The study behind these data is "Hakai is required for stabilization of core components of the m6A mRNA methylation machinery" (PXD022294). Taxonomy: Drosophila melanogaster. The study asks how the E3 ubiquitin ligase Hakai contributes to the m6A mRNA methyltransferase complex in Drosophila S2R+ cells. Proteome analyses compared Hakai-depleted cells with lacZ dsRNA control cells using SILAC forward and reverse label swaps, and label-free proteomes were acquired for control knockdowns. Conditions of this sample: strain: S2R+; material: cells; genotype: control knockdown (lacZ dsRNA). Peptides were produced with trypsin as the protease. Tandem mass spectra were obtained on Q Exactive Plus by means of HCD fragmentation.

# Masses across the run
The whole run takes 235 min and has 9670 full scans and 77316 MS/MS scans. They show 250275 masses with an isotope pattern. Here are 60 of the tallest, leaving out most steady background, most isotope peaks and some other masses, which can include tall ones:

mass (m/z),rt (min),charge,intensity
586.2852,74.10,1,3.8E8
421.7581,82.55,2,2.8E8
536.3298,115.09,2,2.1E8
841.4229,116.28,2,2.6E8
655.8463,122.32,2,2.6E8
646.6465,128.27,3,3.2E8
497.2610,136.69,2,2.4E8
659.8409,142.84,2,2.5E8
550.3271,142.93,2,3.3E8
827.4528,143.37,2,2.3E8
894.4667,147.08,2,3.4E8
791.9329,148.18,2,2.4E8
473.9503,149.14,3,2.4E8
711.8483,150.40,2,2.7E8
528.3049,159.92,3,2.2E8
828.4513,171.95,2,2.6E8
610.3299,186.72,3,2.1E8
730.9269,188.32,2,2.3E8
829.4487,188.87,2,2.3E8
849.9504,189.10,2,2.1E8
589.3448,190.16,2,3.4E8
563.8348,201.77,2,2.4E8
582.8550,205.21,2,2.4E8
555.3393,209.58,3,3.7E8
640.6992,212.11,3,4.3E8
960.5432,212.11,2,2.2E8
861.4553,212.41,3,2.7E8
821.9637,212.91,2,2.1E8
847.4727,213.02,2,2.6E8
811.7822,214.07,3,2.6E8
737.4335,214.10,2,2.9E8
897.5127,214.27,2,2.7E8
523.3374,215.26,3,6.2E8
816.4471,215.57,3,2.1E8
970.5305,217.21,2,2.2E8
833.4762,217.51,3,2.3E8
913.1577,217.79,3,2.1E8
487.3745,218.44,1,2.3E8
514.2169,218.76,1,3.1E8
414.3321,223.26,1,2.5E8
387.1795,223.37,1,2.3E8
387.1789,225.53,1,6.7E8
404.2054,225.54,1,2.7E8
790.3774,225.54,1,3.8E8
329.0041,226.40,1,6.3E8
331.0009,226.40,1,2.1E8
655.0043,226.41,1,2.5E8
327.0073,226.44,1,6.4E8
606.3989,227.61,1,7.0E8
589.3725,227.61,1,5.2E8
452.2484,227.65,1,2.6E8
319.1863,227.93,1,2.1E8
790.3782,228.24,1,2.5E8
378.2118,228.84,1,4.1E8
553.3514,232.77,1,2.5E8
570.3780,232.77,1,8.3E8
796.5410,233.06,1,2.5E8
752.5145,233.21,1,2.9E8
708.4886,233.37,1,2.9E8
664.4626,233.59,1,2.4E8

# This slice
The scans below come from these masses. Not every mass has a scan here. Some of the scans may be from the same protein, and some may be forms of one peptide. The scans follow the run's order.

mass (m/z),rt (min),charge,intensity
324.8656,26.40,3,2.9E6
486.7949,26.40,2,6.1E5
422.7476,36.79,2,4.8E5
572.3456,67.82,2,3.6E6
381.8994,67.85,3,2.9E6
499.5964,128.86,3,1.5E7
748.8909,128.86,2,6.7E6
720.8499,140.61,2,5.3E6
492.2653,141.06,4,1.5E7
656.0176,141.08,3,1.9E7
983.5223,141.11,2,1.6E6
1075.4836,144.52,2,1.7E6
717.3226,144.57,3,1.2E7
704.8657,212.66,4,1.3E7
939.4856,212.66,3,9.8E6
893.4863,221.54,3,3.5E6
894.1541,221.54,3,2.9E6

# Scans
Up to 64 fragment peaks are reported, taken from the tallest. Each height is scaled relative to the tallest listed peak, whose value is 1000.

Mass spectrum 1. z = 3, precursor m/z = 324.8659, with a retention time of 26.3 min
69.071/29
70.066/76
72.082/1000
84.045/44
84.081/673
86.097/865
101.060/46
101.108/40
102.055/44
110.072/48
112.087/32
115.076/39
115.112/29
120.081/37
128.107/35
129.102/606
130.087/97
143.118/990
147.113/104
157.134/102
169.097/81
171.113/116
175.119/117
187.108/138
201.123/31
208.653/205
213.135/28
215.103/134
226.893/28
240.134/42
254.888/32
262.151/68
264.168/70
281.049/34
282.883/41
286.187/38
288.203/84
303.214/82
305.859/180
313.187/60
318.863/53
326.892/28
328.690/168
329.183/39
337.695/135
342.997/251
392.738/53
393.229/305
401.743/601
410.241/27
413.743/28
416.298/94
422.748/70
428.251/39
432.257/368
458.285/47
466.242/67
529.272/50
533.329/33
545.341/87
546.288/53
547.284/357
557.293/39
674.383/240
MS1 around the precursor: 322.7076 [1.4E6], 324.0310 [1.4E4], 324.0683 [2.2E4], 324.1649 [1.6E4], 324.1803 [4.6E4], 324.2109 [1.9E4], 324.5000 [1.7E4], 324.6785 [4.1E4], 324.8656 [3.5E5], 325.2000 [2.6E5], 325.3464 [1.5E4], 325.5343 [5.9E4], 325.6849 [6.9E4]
Fragment matches: 147.113 y1 | 303.214 y2 | 416.298 y3 | 208.653 y3^2 | 545.341 y4 | 674.383 y5 | 337.695 y5^2 | 401.743 y6^2 | 458.285 y7^2 | 305.859 y7^3 | 171.113 b2 | 428.251 b4 | 557.293 b5 | 413.743 b7^2 | 129.102 y1-H2O | 130.087 y1-NH3 | 286.187 y2-NH3 | 264.168 y4-H2O^2 | 328.690 y5-H2O^2 | 329.183 y5-NH3^2 | 392.738 y6-H2O^2 | 393.229 y6-NH3^2 | 410.241 b4-H2O | 143.118 a2 | 318.863 precursor-H2O^3 | 84.045 imm(E-H2O) | 84.081 imm(K-NH3) | 86.097 imm(L/I) | 101.108 imm(K) | 102.055 imm(E) | 112.087 imm(R-NH3)
Ranking:
  GLKEEIRK (firm, 99%)
Source protein: Dynein heavy chain, cytoplasmic (Dhc64C, P37276)

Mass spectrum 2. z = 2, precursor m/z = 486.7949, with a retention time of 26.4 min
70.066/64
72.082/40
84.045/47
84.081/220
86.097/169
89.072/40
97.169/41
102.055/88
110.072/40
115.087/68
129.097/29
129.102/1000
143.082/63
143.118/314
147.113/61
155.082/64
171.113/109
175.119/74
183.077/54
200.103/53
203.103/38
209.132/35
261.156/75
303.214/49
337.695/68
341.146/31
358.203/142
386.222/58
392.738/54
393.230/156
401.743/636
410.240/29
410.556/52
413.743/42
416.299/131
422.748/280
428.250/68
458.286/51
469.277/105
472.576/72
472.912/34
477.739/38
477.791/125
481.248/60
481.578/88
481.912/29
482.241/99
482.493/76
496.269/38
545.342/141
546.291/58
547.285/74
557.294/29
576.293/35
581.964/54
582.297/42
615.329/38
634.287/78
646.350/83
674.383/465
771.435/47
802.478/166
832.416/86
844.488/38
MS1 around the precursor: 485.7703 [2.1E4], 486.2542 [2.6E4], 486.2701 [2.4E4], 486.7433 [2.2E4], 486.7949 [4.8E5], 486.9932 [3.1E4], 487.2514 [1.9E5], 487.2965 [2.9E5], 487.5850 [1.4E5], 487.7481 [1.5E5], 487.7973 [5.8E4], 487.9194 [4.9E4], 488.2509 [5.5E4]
The same neutral mass as scan 1, in a different charge state and at about the same time. The peaks in common include that scan's y1, y2, y3, y4, y5, y5^2, y6^2 and y7^2.
Fragment matches: 147.113 y1 | 303.214 y2 | 416.299 y3 | 545.342 y4 | 674.383 y5 | 337.695 y5^2 | 802.478 y6 | 401.743 y6^2 | 458.286 y7^2 | 171.113 b2 | 428.250 b4 | 557.294 b5 | 413.743 b7^2 | 129.102 y1-H2O | 392.738 y6-H2O^2 | 393.230 y6-NH3^2 | 410.240 b4-H2O | 143.118 a2 | 477.791 precursor-H2O^2 | 84.045 imm(E-H2O) | 84.081 imm(K-NH3) | 86.097 imm(L/I) | 102.055 imm(E)
Ranking:
  GLKEEIRK (firm, 99%)
Source protein: Dynein heavy chain, cytoplasmic (Dhc64C, P37276)
Apparently also in the isolation window: AAGEVTEAAR [z=2] - 143.082 b2 | 175.119 y1 | 200.103 b3 | 547.285 y5 | 646.350 y6 | 832.416 y8

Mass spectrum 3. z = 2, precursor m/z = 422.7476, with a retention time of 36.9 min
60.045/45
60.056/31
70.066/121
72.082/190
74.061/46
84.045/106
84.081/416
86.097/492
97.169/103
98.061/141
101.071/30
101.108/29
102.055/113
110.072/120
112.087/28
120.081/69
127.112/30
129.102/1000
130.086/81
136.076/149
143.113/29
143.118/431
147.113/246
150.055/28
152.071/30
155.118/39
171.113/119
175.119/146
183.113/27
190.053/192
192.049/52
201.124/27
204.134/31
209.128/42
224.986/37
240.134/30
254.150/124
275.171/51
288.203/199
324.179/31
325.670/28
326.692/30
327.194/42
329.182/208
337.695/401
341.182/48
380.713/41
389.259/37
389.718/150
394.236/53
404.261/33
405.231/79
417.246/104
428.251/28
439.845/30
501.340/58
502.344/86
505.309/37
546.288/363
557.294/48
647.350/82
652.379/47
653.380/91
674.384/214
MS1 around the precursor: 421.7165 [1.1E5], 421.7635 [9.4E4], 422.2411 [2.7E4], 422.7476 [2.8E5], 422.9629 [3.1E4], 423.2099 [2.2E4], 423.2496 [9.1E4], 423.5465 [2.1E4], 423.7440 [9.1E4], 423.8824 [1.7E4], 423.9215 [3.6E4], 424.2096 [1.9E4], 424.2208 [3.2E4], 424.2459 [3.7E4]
Against scan 2, this peptide measures about 128.09 Da lighter. Recurring here: scan 2's b2, b4 and b5. Shifted by that mass: that scan's y2 to 175.119 (y1 here), y3 to 288.203 (y2 here), y4 to 417.246 (y3 here), y5 to 546.288 (y4 here), y6 to 674.384 (y5 here).
Fragment matches: 175.119 y1 | 288.203 y2 | 417.246 y3 | 546.288 y4 | 674.384 y5 | 337.695 y5^2 | 394.236 y6^2 | 171.113 b2 | 428.251 b4 | 557.294 b5 | 329.182 y5-NH3^2 | 143.118 a2 | 84.045 imm(E-H2O) | 84.081 imm(K-NH3) | 86.097 imm(L/I) | 101.108 imm(K) | 102.055 imm(E) | 112.087 imm(R-NH3)
Ranking:
  GLKEEIR (firm, 99%)
Source protein: Dynein heavy chain, cytoplasmic (Dhc64C, P37276)

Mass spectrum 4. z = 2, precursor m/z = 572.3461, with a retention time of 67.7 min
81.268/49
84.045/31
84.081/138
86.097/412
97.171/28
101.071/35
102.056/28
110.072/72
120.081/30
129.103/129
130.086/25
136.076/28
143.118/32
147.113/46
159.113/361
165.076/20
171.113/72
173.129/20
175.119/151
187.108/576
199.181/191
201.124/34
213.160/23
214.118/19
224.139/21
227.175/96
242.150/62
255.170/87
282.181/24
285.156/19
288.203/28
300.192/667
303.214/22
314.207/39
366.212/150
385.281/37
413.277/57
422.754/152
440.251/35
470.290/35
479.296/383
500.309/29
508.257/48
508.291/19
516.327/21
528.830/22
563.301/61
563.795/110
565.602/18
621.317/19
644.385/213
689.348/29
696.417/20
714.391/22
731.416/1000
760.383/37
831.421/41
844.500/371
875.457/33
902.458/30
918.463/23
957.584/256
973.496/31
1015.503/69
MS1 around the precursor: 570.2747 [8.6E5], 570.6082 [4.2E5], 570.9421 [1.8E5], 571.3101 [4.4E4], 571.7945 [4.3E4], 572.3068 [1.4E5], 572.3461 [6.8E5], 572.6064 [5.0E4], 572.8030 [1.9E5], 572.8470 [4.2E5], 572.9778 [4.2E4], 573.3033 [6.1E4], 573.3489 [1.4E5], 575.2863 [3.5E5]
Fragment matches: 175.119 y1 | 303.214 y2 | 516.327 y4 | 644.385 y6 | 731.416 y7 | 366.212 y7^2 | 844.500 y8 | 422.754 y8^2 | 957.584 y9 | 479.296 y9^2 | 528.830 y10^2 | 187.108 b2 | 300.192 b3 | 413.277 b4 | 500.309 b5 | 714.391 y7-NH3 | 470.290 y9-H2O^2 | 282.181 b3-H2O | 159.113 a2 | 385.281 a4 | 173.129 IS-CO internal | 199.181 LI-CO internal | 201.124 IS internal | 213.160 VL internal | 214.118 NV internal | 227.175 LI internal | 314.207 LIS internal | 84.081 imm(K-NH3) | 86.097 imm(L/I)
Ranking:
  SVLISAGNVKR (firm, 99%)
Source protein: Dynein heavy chain, cytoplasmic (Dhc64C, P37276)
Apparently also in the isolation window: VAAAAAADAEVGK [z=2] - 147.113 y1 | 171.113 b2 | 242.150 b3 | 689.348 y7 | 760.383 y8 | 831.421 y9 | 902.458 y10 | 973.496 y11

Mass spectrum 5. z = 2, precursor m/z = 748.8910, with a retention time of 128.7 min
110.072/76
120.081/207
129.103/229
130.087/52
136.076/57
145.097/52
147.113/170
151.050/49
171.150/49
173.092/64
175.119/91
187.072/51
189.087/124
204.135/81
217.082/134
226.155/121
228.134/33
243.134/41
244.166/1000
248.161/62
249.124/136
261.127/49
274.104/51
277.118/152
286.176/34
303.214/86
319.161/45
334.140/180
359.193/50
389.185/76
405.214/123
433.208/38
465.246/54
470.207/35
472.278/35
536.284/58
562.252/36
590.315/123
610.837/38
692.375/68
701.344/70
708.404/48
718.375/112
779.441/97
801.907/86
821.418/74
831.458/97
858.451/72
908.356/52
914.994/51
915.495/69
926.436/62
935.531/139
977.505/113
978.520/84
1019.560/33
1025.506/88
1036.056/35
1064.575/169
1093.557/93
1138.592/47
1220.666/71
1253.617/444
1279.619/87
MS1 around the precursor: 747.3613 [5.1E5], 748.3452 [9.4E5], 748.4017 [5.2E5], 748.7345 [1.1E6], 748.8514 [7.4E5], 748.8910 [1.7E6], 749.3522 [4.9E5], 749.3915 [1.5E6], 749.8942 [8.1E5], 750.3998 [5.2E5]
Fragment matches: 147.113 y1 | 244.166 y2 | 359.193 y3 | 472.278 y4 | 708.404 y6 | 779.441 y7 | 935.531 y9 | 1064.575 y10 | 1220.666 y12 | 610.837 y12^2 | 277.118 b2 | 334.140 b3 | 433.208 b4 | 562.252 b5 | 926.436 b9 | 1025.506 b10 | 1138.592 b11 | 1253.617 b12 | 129.103 y1-H2O | 130.087 y1-NH3 | 226.155 y2-H2O | 249.124 a2 | 405.214 a4 | 187.072 EG internal | 228.134 GVA internal | 465.246 HVID internal | 110.072 imm(H) | 120.081 imm(F)
Ranking:
  FEGVEGVAHVIDPK (firm, 99%)
Source protein: Dynein heavy chain, cytoplasmic (Dhc64C, P37276)

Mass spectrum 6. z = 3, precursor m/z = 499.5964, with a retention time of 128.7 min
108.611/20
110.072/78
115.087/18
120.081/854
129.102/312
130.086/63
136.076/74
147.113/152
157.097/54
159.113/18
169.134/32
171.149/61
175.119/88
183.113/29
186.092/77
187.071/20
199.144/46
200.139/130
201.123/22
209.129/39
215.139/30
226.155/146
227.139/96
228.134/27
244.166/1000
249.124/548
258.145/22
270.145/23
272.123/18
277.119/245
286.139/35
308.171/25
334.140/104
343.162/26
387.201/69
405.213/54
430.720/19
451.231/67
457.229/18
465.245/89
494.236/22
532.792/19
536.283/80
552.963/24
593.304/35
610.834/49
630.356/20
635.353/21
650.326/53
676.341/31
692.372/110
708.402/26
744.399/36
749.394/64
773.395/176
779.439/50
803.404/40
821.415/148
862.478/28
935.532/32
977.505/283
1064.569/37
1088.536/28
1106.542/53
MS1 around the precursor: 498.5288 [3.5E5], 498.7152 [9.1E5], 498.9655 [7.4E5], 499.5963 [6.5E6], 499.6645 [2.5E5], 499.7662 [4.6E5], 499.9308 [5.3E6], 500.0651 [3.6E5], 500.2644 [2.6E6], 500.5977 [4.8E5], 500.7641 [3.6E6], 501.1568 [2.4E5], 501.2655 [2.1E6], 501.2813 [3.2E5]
Same neutral mass as scan 5, at another charge and at about the same time. The peaks in common include that scan's b3, y1, y2, y6, y7, y9, y10 and y12^2.
Fragment matches: 147.113 y1 | 244.166 y2 | 708.402 y6 | 779.439 y7 | 935.532 y9 | 1064.569 y10 | 532.792 y10^2 | 610.834 y12^2 | 277.119 b2 | 334.140 b3 | 129.102 y1-H2O | 130.086 y1-NH3 | 226.155 y2-H2O | 227.139 y2-NH3 | 249.124 a2 | 157.097 GV internal | 187.071 EG internal | 228.134 GVA internal | 286.139 EGV internal | 308.171 VAH internal | 343.162 GVEG internal | 465.245 HVID internal | 110.072 imm(H) | 120.081 imm(F)
Ranking:
  FEGVEGVAHVIDPK (firm, 99%)
Source protein: Dynein heavy chain, cytoplasmic (Dhc64C, P37276)

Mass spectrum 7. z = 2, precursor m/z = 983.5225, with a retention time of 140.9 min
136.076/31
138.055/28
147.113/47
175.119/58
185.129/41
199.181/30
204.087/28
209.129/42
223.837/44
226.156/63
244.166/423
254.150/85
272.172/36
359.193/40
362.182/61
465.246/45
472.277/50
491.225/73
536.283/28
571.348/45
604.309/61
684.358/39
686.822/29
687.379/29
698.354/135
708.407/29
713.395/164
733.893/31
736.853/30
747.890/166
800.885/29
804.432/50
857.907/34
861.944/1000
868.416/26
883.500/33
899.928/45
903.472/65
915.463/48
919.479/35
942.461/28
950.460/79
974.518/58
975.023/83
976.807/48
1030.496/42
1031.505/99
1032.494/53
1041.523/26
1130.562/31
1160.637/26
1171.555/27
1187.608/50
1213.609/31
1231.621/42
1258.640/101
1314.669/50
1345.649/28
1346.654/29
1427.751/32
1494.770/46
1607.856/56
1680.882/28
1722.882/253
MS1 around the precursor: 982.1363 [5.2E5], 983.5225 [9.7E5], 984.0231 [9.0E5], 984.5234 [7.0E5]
Relative to scan 5, the neutral mass is about 469.26 Da heavier. Recurring here: that scan's y1, y2, y3, y4 and y6. Moved by the same mass: that scan's b10 to 1494.770 (b14 here), b11 to 1607.856 (b15 here), b12 to 1722.882 (b16 here).
Fragment matches: 147.113 y1 | 244.166 y2 | 359.193 y3 | 472.277 y4 | 571.348 y5 | 708.407 y6 | 185.129 b2 | 1187.608 b11 | 1258.640 b12 | 698.354 b13^2 | 1494.770 b14 | 747.890 b14^2 | 1607.856 b15 | 804.432 b15^2 | 1722.882 b16 | 861.944 b16^2 | 226.156 y2-H2O | 974.518 precursor-H2O^2 | 465.246 HVID internal | 975.023 precursor-H2O^2 isotope
Ranking:
  ALERFEGVEGVAHVIDPK (firm, 99%)
Source protein: Dynein heavy chain, cytoplasmic (Dhc64C, P37276)

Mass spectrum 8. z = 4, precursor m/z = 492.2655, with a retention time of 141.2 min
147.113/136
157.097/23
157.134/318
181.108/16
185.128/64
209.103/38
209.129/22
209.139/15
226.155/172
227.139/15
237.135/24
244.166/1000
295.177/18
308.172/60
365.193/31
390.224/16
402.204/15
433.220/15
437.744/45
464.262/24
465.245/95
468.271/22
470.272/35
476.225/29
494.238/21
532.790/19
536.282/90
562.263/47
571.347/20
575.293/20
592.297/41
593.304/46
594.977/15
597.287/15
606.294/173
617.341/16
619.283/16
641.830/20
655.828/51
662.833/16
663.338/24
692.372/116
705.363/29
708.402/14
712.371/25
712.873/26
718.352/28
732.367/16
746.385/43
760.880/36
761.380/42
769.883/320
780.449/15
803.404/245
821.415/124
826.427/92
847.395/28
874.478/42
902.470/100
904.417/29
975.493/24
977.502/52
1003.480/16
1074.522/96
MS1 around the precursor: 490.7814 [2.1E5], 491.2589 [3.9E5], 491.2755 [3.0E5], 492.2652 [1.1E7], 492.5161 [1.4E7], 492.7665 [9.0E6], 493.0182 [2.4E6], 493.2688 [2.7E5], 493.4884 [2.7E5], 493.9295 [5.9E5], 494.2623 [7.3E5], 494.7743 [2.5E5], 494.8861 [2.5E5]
Same neutral mass as scan 7, at another charge and at about the same time. The peaks in common include that scan's b2, y1, y2, y5 and y6.
Fragment matches: 147.113 y1 | 244.166 y2 | 571.347 y5 | 708.402 y6 | 390.224 y7^2 | 468.271 y9^2 | 532.790 y10^2 | 185.128 b2 | 470.272 b4 | 617.341 b5 | 746.385 b6 | 803.404 b7 | 402.204 b7^2 | 902.470 b8 | 226.155 y2-H2O | 227.139 y2-NH3 | 157.134 a2 | 874.478 a8 | 157.097 GV internal | 181.108 AH-CO internal | 209.103 AH internal | 209.139 HV-CO internal | 237.135 HV internal | 308.172 VAH internal | 365.193 GVAH internal | 433.220 ERF internal | 465.245 HVID internal | 562.263 ERFE internal
Ranking:
  ALERFEGVEGVAHVIDPK (firm, 99%)
Source protein: Dynein heavy chain, cytoplasmic (Dhc64C, P37276)

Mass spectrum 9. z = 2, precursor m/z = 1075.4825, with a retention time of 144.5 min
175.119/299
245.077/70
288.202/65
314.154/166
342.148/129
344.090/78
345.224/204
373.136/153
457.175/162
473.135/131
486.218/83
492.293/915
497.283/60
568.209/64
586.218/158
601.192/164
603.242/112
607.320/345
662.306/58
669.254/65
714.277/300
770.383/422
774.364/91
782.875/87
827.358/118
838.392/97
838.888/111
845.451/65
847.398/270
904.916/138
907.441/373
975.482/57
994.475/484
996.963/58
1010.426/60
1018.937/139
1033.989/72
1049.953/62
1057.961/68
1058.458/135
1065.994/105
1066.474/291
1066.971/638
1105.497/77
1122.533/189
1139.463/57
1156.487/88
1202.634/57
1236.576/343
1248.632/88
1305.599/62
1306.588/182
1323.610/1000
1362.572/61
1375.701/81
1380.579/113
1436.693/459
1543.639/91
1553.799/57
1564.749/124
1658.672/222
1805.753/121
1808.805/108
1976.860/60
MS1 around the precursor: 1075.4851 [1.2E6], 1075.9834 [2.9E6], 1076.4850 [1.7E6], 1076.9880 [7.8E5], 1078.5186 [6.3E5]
Fragment matches: 175.119 y1 | 288.202 y2 | 345.224 y3 | 492.293 y4 | 607.320 y5 | 770.383 y6 | 907.441 y7 | 994.475 y8 | 1122.533 y9 | 1236.576 y10 | 1323.610 y11 | 662.306 y11^2 | 1436.693 y12 | 1564.749 y13 | 782.875 y13^2 | 847.398 y14^2 | 1808.805 y15 | 904.916 y15^2 | 1018.937 y16^2 | 342.148 b2 | 457.175 b3 | 586.218 b4 | 714.277 b5 | 827.358 b6 | 1156.487 b9 | 1380.579 b11 | 1543.639 b12 | 1658.672 b13 | 1805.753 b14 | 1105.497 y9-NH3 | 1305.599 y11-H2O | 1306.588 y11-NH3 | 774.364 y13-NH3^2 | 838.392 y14-H2O^2 | 838.888 y14-NH3^2 | 568.209 b4-H2O | 1010.426 b8-H2O | 1139.463 b9-NH3 | 1362.572 b11-H2O | 314.154 a2 | 1066.474 precursor-H2O^2 | 1066.971 precursor-NH3^2 | 245.077 DE internal | 344.090 C(+125.05)D internal | 373.136 DEQ internal | 473.135 C(+125.05)DE internal | 486.218 DEQL internal | 601.192 C(+125.05)DEQ internal
Ranking:
  LC(+125.05)DEQLSNQSHYDFGLR (firm, 99%)
Source protein: Dynein heavy chain, cytoplasmic (Dhc64C, P37276)

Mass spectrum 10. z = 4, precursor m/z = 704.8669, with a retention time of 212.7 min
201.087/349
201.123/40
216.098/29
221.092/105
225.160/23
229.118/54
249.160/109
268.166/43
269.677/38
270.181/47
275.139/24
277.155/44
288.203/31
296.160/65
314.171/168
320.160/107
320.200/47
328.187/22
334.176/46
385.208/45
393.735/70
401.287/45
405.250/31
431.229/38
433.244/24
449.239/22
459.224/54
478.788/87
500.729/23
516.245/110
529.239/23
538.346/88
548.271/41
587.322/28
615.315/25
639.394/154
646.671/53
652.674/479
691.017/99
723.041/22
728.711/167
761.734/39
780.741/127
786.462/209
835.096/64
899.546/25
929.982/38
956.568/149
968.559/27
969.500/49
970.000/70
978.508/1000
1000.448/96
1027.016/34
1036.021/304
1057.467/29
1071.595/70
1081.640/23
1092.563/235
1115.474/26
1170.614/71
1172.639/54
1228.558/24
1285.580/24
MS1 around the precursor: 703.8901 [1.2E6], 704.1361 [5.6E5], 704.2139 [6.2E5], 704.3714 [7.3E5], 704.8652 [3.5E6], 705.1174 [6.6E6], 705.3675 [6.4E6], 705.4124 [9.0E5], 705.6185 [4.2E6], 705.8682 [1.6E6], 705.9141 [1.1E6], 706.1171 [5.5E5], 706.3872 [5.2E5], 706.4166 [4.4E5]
Fragment matches: 288.203 y2 | 401.287 y3 | 538.346 y4 | 269.677 y4^2 | 639.394 y5 | 320.200 y5^2 | 786.462 y6 | 393.735 y6^2 | 899.546 y7 | 956.568 y8 | 478.788 y8^2 | 1071.595 y9 | 1172.639 y10 | 929.982 y15^2 | 978.508 y16^2 | 652.674 y16^3 | 1036.021 y17^2 | 691.017 y17^3 | 1092.563 y18^2 | 728.711 y18^3 | 761.734 y19^3 | 1170.614 y20^2 | 780.741 y20^3 | 835.096 y21^3 | 201.087 b2 | 314.171 b3 | 969.500 y16-H2O^2 | 970.000 y16-NH3^2 | 1027.016 y17-H2O^2 | 296.160 b3-H2O | 459.224 b4-H2O | 516.245 b5-H2O | 615.315 b6-H2O | 201.123 LD-CO internal | 216.098 NT internal | 221.092 YG internal | 229.118 LD internal | 249.160 LY-CO internal | 270.181 GVL internal | 277.155 LY internal | 320.160 YGV internal | 328.187 VLD internal | 334.176 LYG internal | 385.208 GVLD internal | 433.244 LYGV internal
Ranking:
  EALYGVLDPNTREWTDGLFTHILR (firm, 99%)
Source protein: Dynein heavy chain, cytoplasmic (Dhc64C, P37276)

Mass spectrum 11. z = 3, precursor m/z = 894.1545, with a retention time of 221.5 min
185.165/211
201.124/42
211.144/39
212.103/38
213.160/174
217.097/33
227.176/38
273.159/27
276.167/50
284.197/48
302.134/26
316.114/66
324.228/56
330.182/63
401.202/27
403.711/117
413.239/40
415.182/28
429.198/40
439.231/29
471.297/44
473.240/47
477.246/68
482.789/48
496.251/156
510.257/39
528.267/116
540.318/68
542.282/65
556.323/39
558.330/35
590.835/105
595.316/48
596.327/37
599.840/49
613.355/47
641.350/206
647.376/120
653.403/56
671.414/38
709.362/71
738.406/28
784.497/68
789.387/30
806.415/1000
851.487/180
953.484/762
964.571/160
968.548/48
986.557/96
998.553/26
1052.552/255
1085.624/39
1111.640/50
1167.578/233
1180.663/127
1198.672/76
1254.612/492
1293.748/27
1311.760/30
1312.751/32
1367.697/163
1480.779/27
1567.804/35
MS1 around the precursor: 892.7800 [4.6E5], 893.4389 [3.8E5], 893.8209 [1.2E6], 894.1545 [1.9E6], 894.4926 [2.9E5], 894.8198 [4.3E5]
Fragment matches: 276.167 y2 | 439.231 y3 | 496.251 y4 | 595.316 y5 | 709.362 y6 | 806.415 y7 | 403.711 y7^2 | 953.484 y8 | 477.246 y8^2 | 1052.552 y9 | 1167.578 y10 | 1254.612 y11 | 1367.697 y12 | 1480.779 y13 | 1567.804 y14 | 213.160 b2 | 284.197 b3 | 413.239 b4 | 528.267 b5 | 641.350 b6 | 738.406 b7 | 851.487 b8 | 964.571 b9 | 1111.640 b10 | 1198.672 b11 | 1311.760 b12 | 789.387 y7-NH3 | 510.257 b5-H2O | 1180.663 b11-H2O | 1293.748 b12-H2O | 185.165 a2 | 613.355 a6 | 201.124 SL internal | 211.144 IP internal | 212.103 PN internal | 227.176 LL internal | 302.134 SDV internal | 316.114 AED internal | 324.228 IPL internal | 415.182 VAED internal | 429.198 AEDI internal | 471.297 PLLF internal | 558.330 PLLFS internal | 671.414 PLLFSL internal
Ranking:
  LVAEDIPLLFSLLSDVFPNVGYTR isolated at M+2 (firm, 99%)
Source protein: Dynein heavy chain, cytoplasmic (Dhc64C, P37276)

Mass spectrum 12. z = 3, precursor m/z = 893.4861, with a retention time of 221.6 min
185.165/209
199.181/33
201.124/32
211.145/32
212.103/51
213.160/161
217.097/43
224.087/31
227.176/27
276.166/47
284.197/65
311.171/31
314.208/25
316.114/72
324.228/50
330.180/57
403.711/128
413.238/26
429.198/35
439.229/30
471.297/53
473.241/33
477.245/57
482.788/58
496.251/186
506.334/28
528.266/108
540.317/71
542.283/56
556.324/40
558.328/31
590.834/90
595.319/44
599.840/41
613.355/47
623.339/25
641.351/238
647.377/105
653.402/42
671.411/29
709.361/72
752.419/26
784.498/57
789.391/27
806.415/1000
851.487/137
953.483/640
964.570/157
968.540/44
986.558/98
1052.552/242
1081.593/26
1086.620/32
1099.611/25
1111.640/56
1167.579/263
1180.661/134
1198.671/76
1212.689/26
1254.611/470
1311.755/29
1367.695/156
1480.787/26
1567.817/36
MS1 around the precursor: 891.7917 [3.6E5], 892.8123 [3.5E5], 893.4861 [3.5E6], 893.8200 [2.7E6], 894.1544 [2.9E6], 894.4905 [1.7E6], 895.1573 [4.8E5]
Fragment matches: 276.166 y2 | 439.229 y3 | 496.251 y4 | 595.319 y5 | 709.361 y6 | 806.415 y7 | 403.711 y7^2 | 953.483 y8 | 477.245 y8^2 | 1052.552 y9 | 1167.579 y10 | 1254.611 y11 | 1367.695 y12 | 1480.787 y13 | 1567.817 y14 | 213.160 b2 | 284.197 b3 | 413.238 b4 | 528.266 b5 | 641.351 b6 | 851.487 b8 | 964.570 b9 | 1111.640 b10 | 1198.671 b11 | 1311.755 b12 | 789.391 y7-NH3 | 623.339 b6-H2O | 1180.661 b11-H2O | 185.165 a2 | 613.355 a6 | 199.181 LL-CO internal | 201.124 SL internal | 211.145 IP internal | 212.103 PN internal | 227.176 LL internal | 311.171 PNV internal | 314.208 SLL internal | 316.114 AED internal | 324.228 IPL internal | 429.198 AEDI internal | 471.297 PLLF internal | 558.328 PLLFS internal | 671.411 PLLFSL internal
Ranking:
  LVAEDIPLLFSLLSDVFPNVGYTR (firm, 99%)
Source protein: Dynein heavy chain, cytoplasmic (Dhc64C, P37276)

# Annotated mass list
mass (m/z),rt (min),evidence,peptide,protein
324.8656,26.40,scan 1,GLKEEIRK,Dhc64C
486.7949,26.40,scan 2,GLKEEIRK,Dhc64C
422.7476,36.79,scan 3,GLKEEIR,Dhc64C
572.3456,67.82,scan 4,SVLISAGNVKR,Dhc64C
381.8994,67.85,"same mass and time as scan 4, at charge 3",SVLISAGNVKR,Dhc64C
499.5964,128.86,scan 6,FEGVEGVAHVIDPK,Dhc64C
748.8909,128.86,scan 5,FEGVEGVAHVIDPK,Dhc64C
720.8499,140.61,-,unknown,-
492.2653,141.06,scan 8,ALERFEGVEGVAHVIDPK,Dhc64C
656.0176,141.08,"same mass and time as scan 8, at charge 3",ALERFEGVEGVAHVIDPK,Dhc64C
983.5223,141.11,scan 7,ALERFEGVEGVAHVIDPK,Dhc64C
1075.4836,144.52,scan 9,LC(+125.05)DEQLSNQSHYDFGLR,Dhc64C
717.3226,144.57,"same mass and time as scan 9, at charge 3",LC(+125.05)DEQLSNQSHYDFGLR,Dhc64C
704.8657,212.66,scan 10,EALYGVLDPNTREWTDGLFTHILR,Dhc64C
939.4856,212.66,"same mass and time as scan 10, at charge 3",EALYGVLDPNTREWTDGLFTHILR,Dhc64C
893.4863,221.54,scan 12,LVAEDIPLLFSLLSDVFPNVGYTR,Dhc64C
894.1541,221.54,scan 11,LVAEDIPLLFSLLSDVFPNVGYTR isolated at M+2,Dhc64C

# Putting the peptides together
- Scans 1, 2, 3, 4, 5, 6, 7, 8, 9, 10, 11 and 12: 8 peptides of Dynein heavy chain, cytoplasmic (Dhc64C, P37276). These scans cover residues 2060-2076, 2080-2090, 2135-2158, 2163-2170, 2226-2243 and 2248-2271 of its 4639 residues.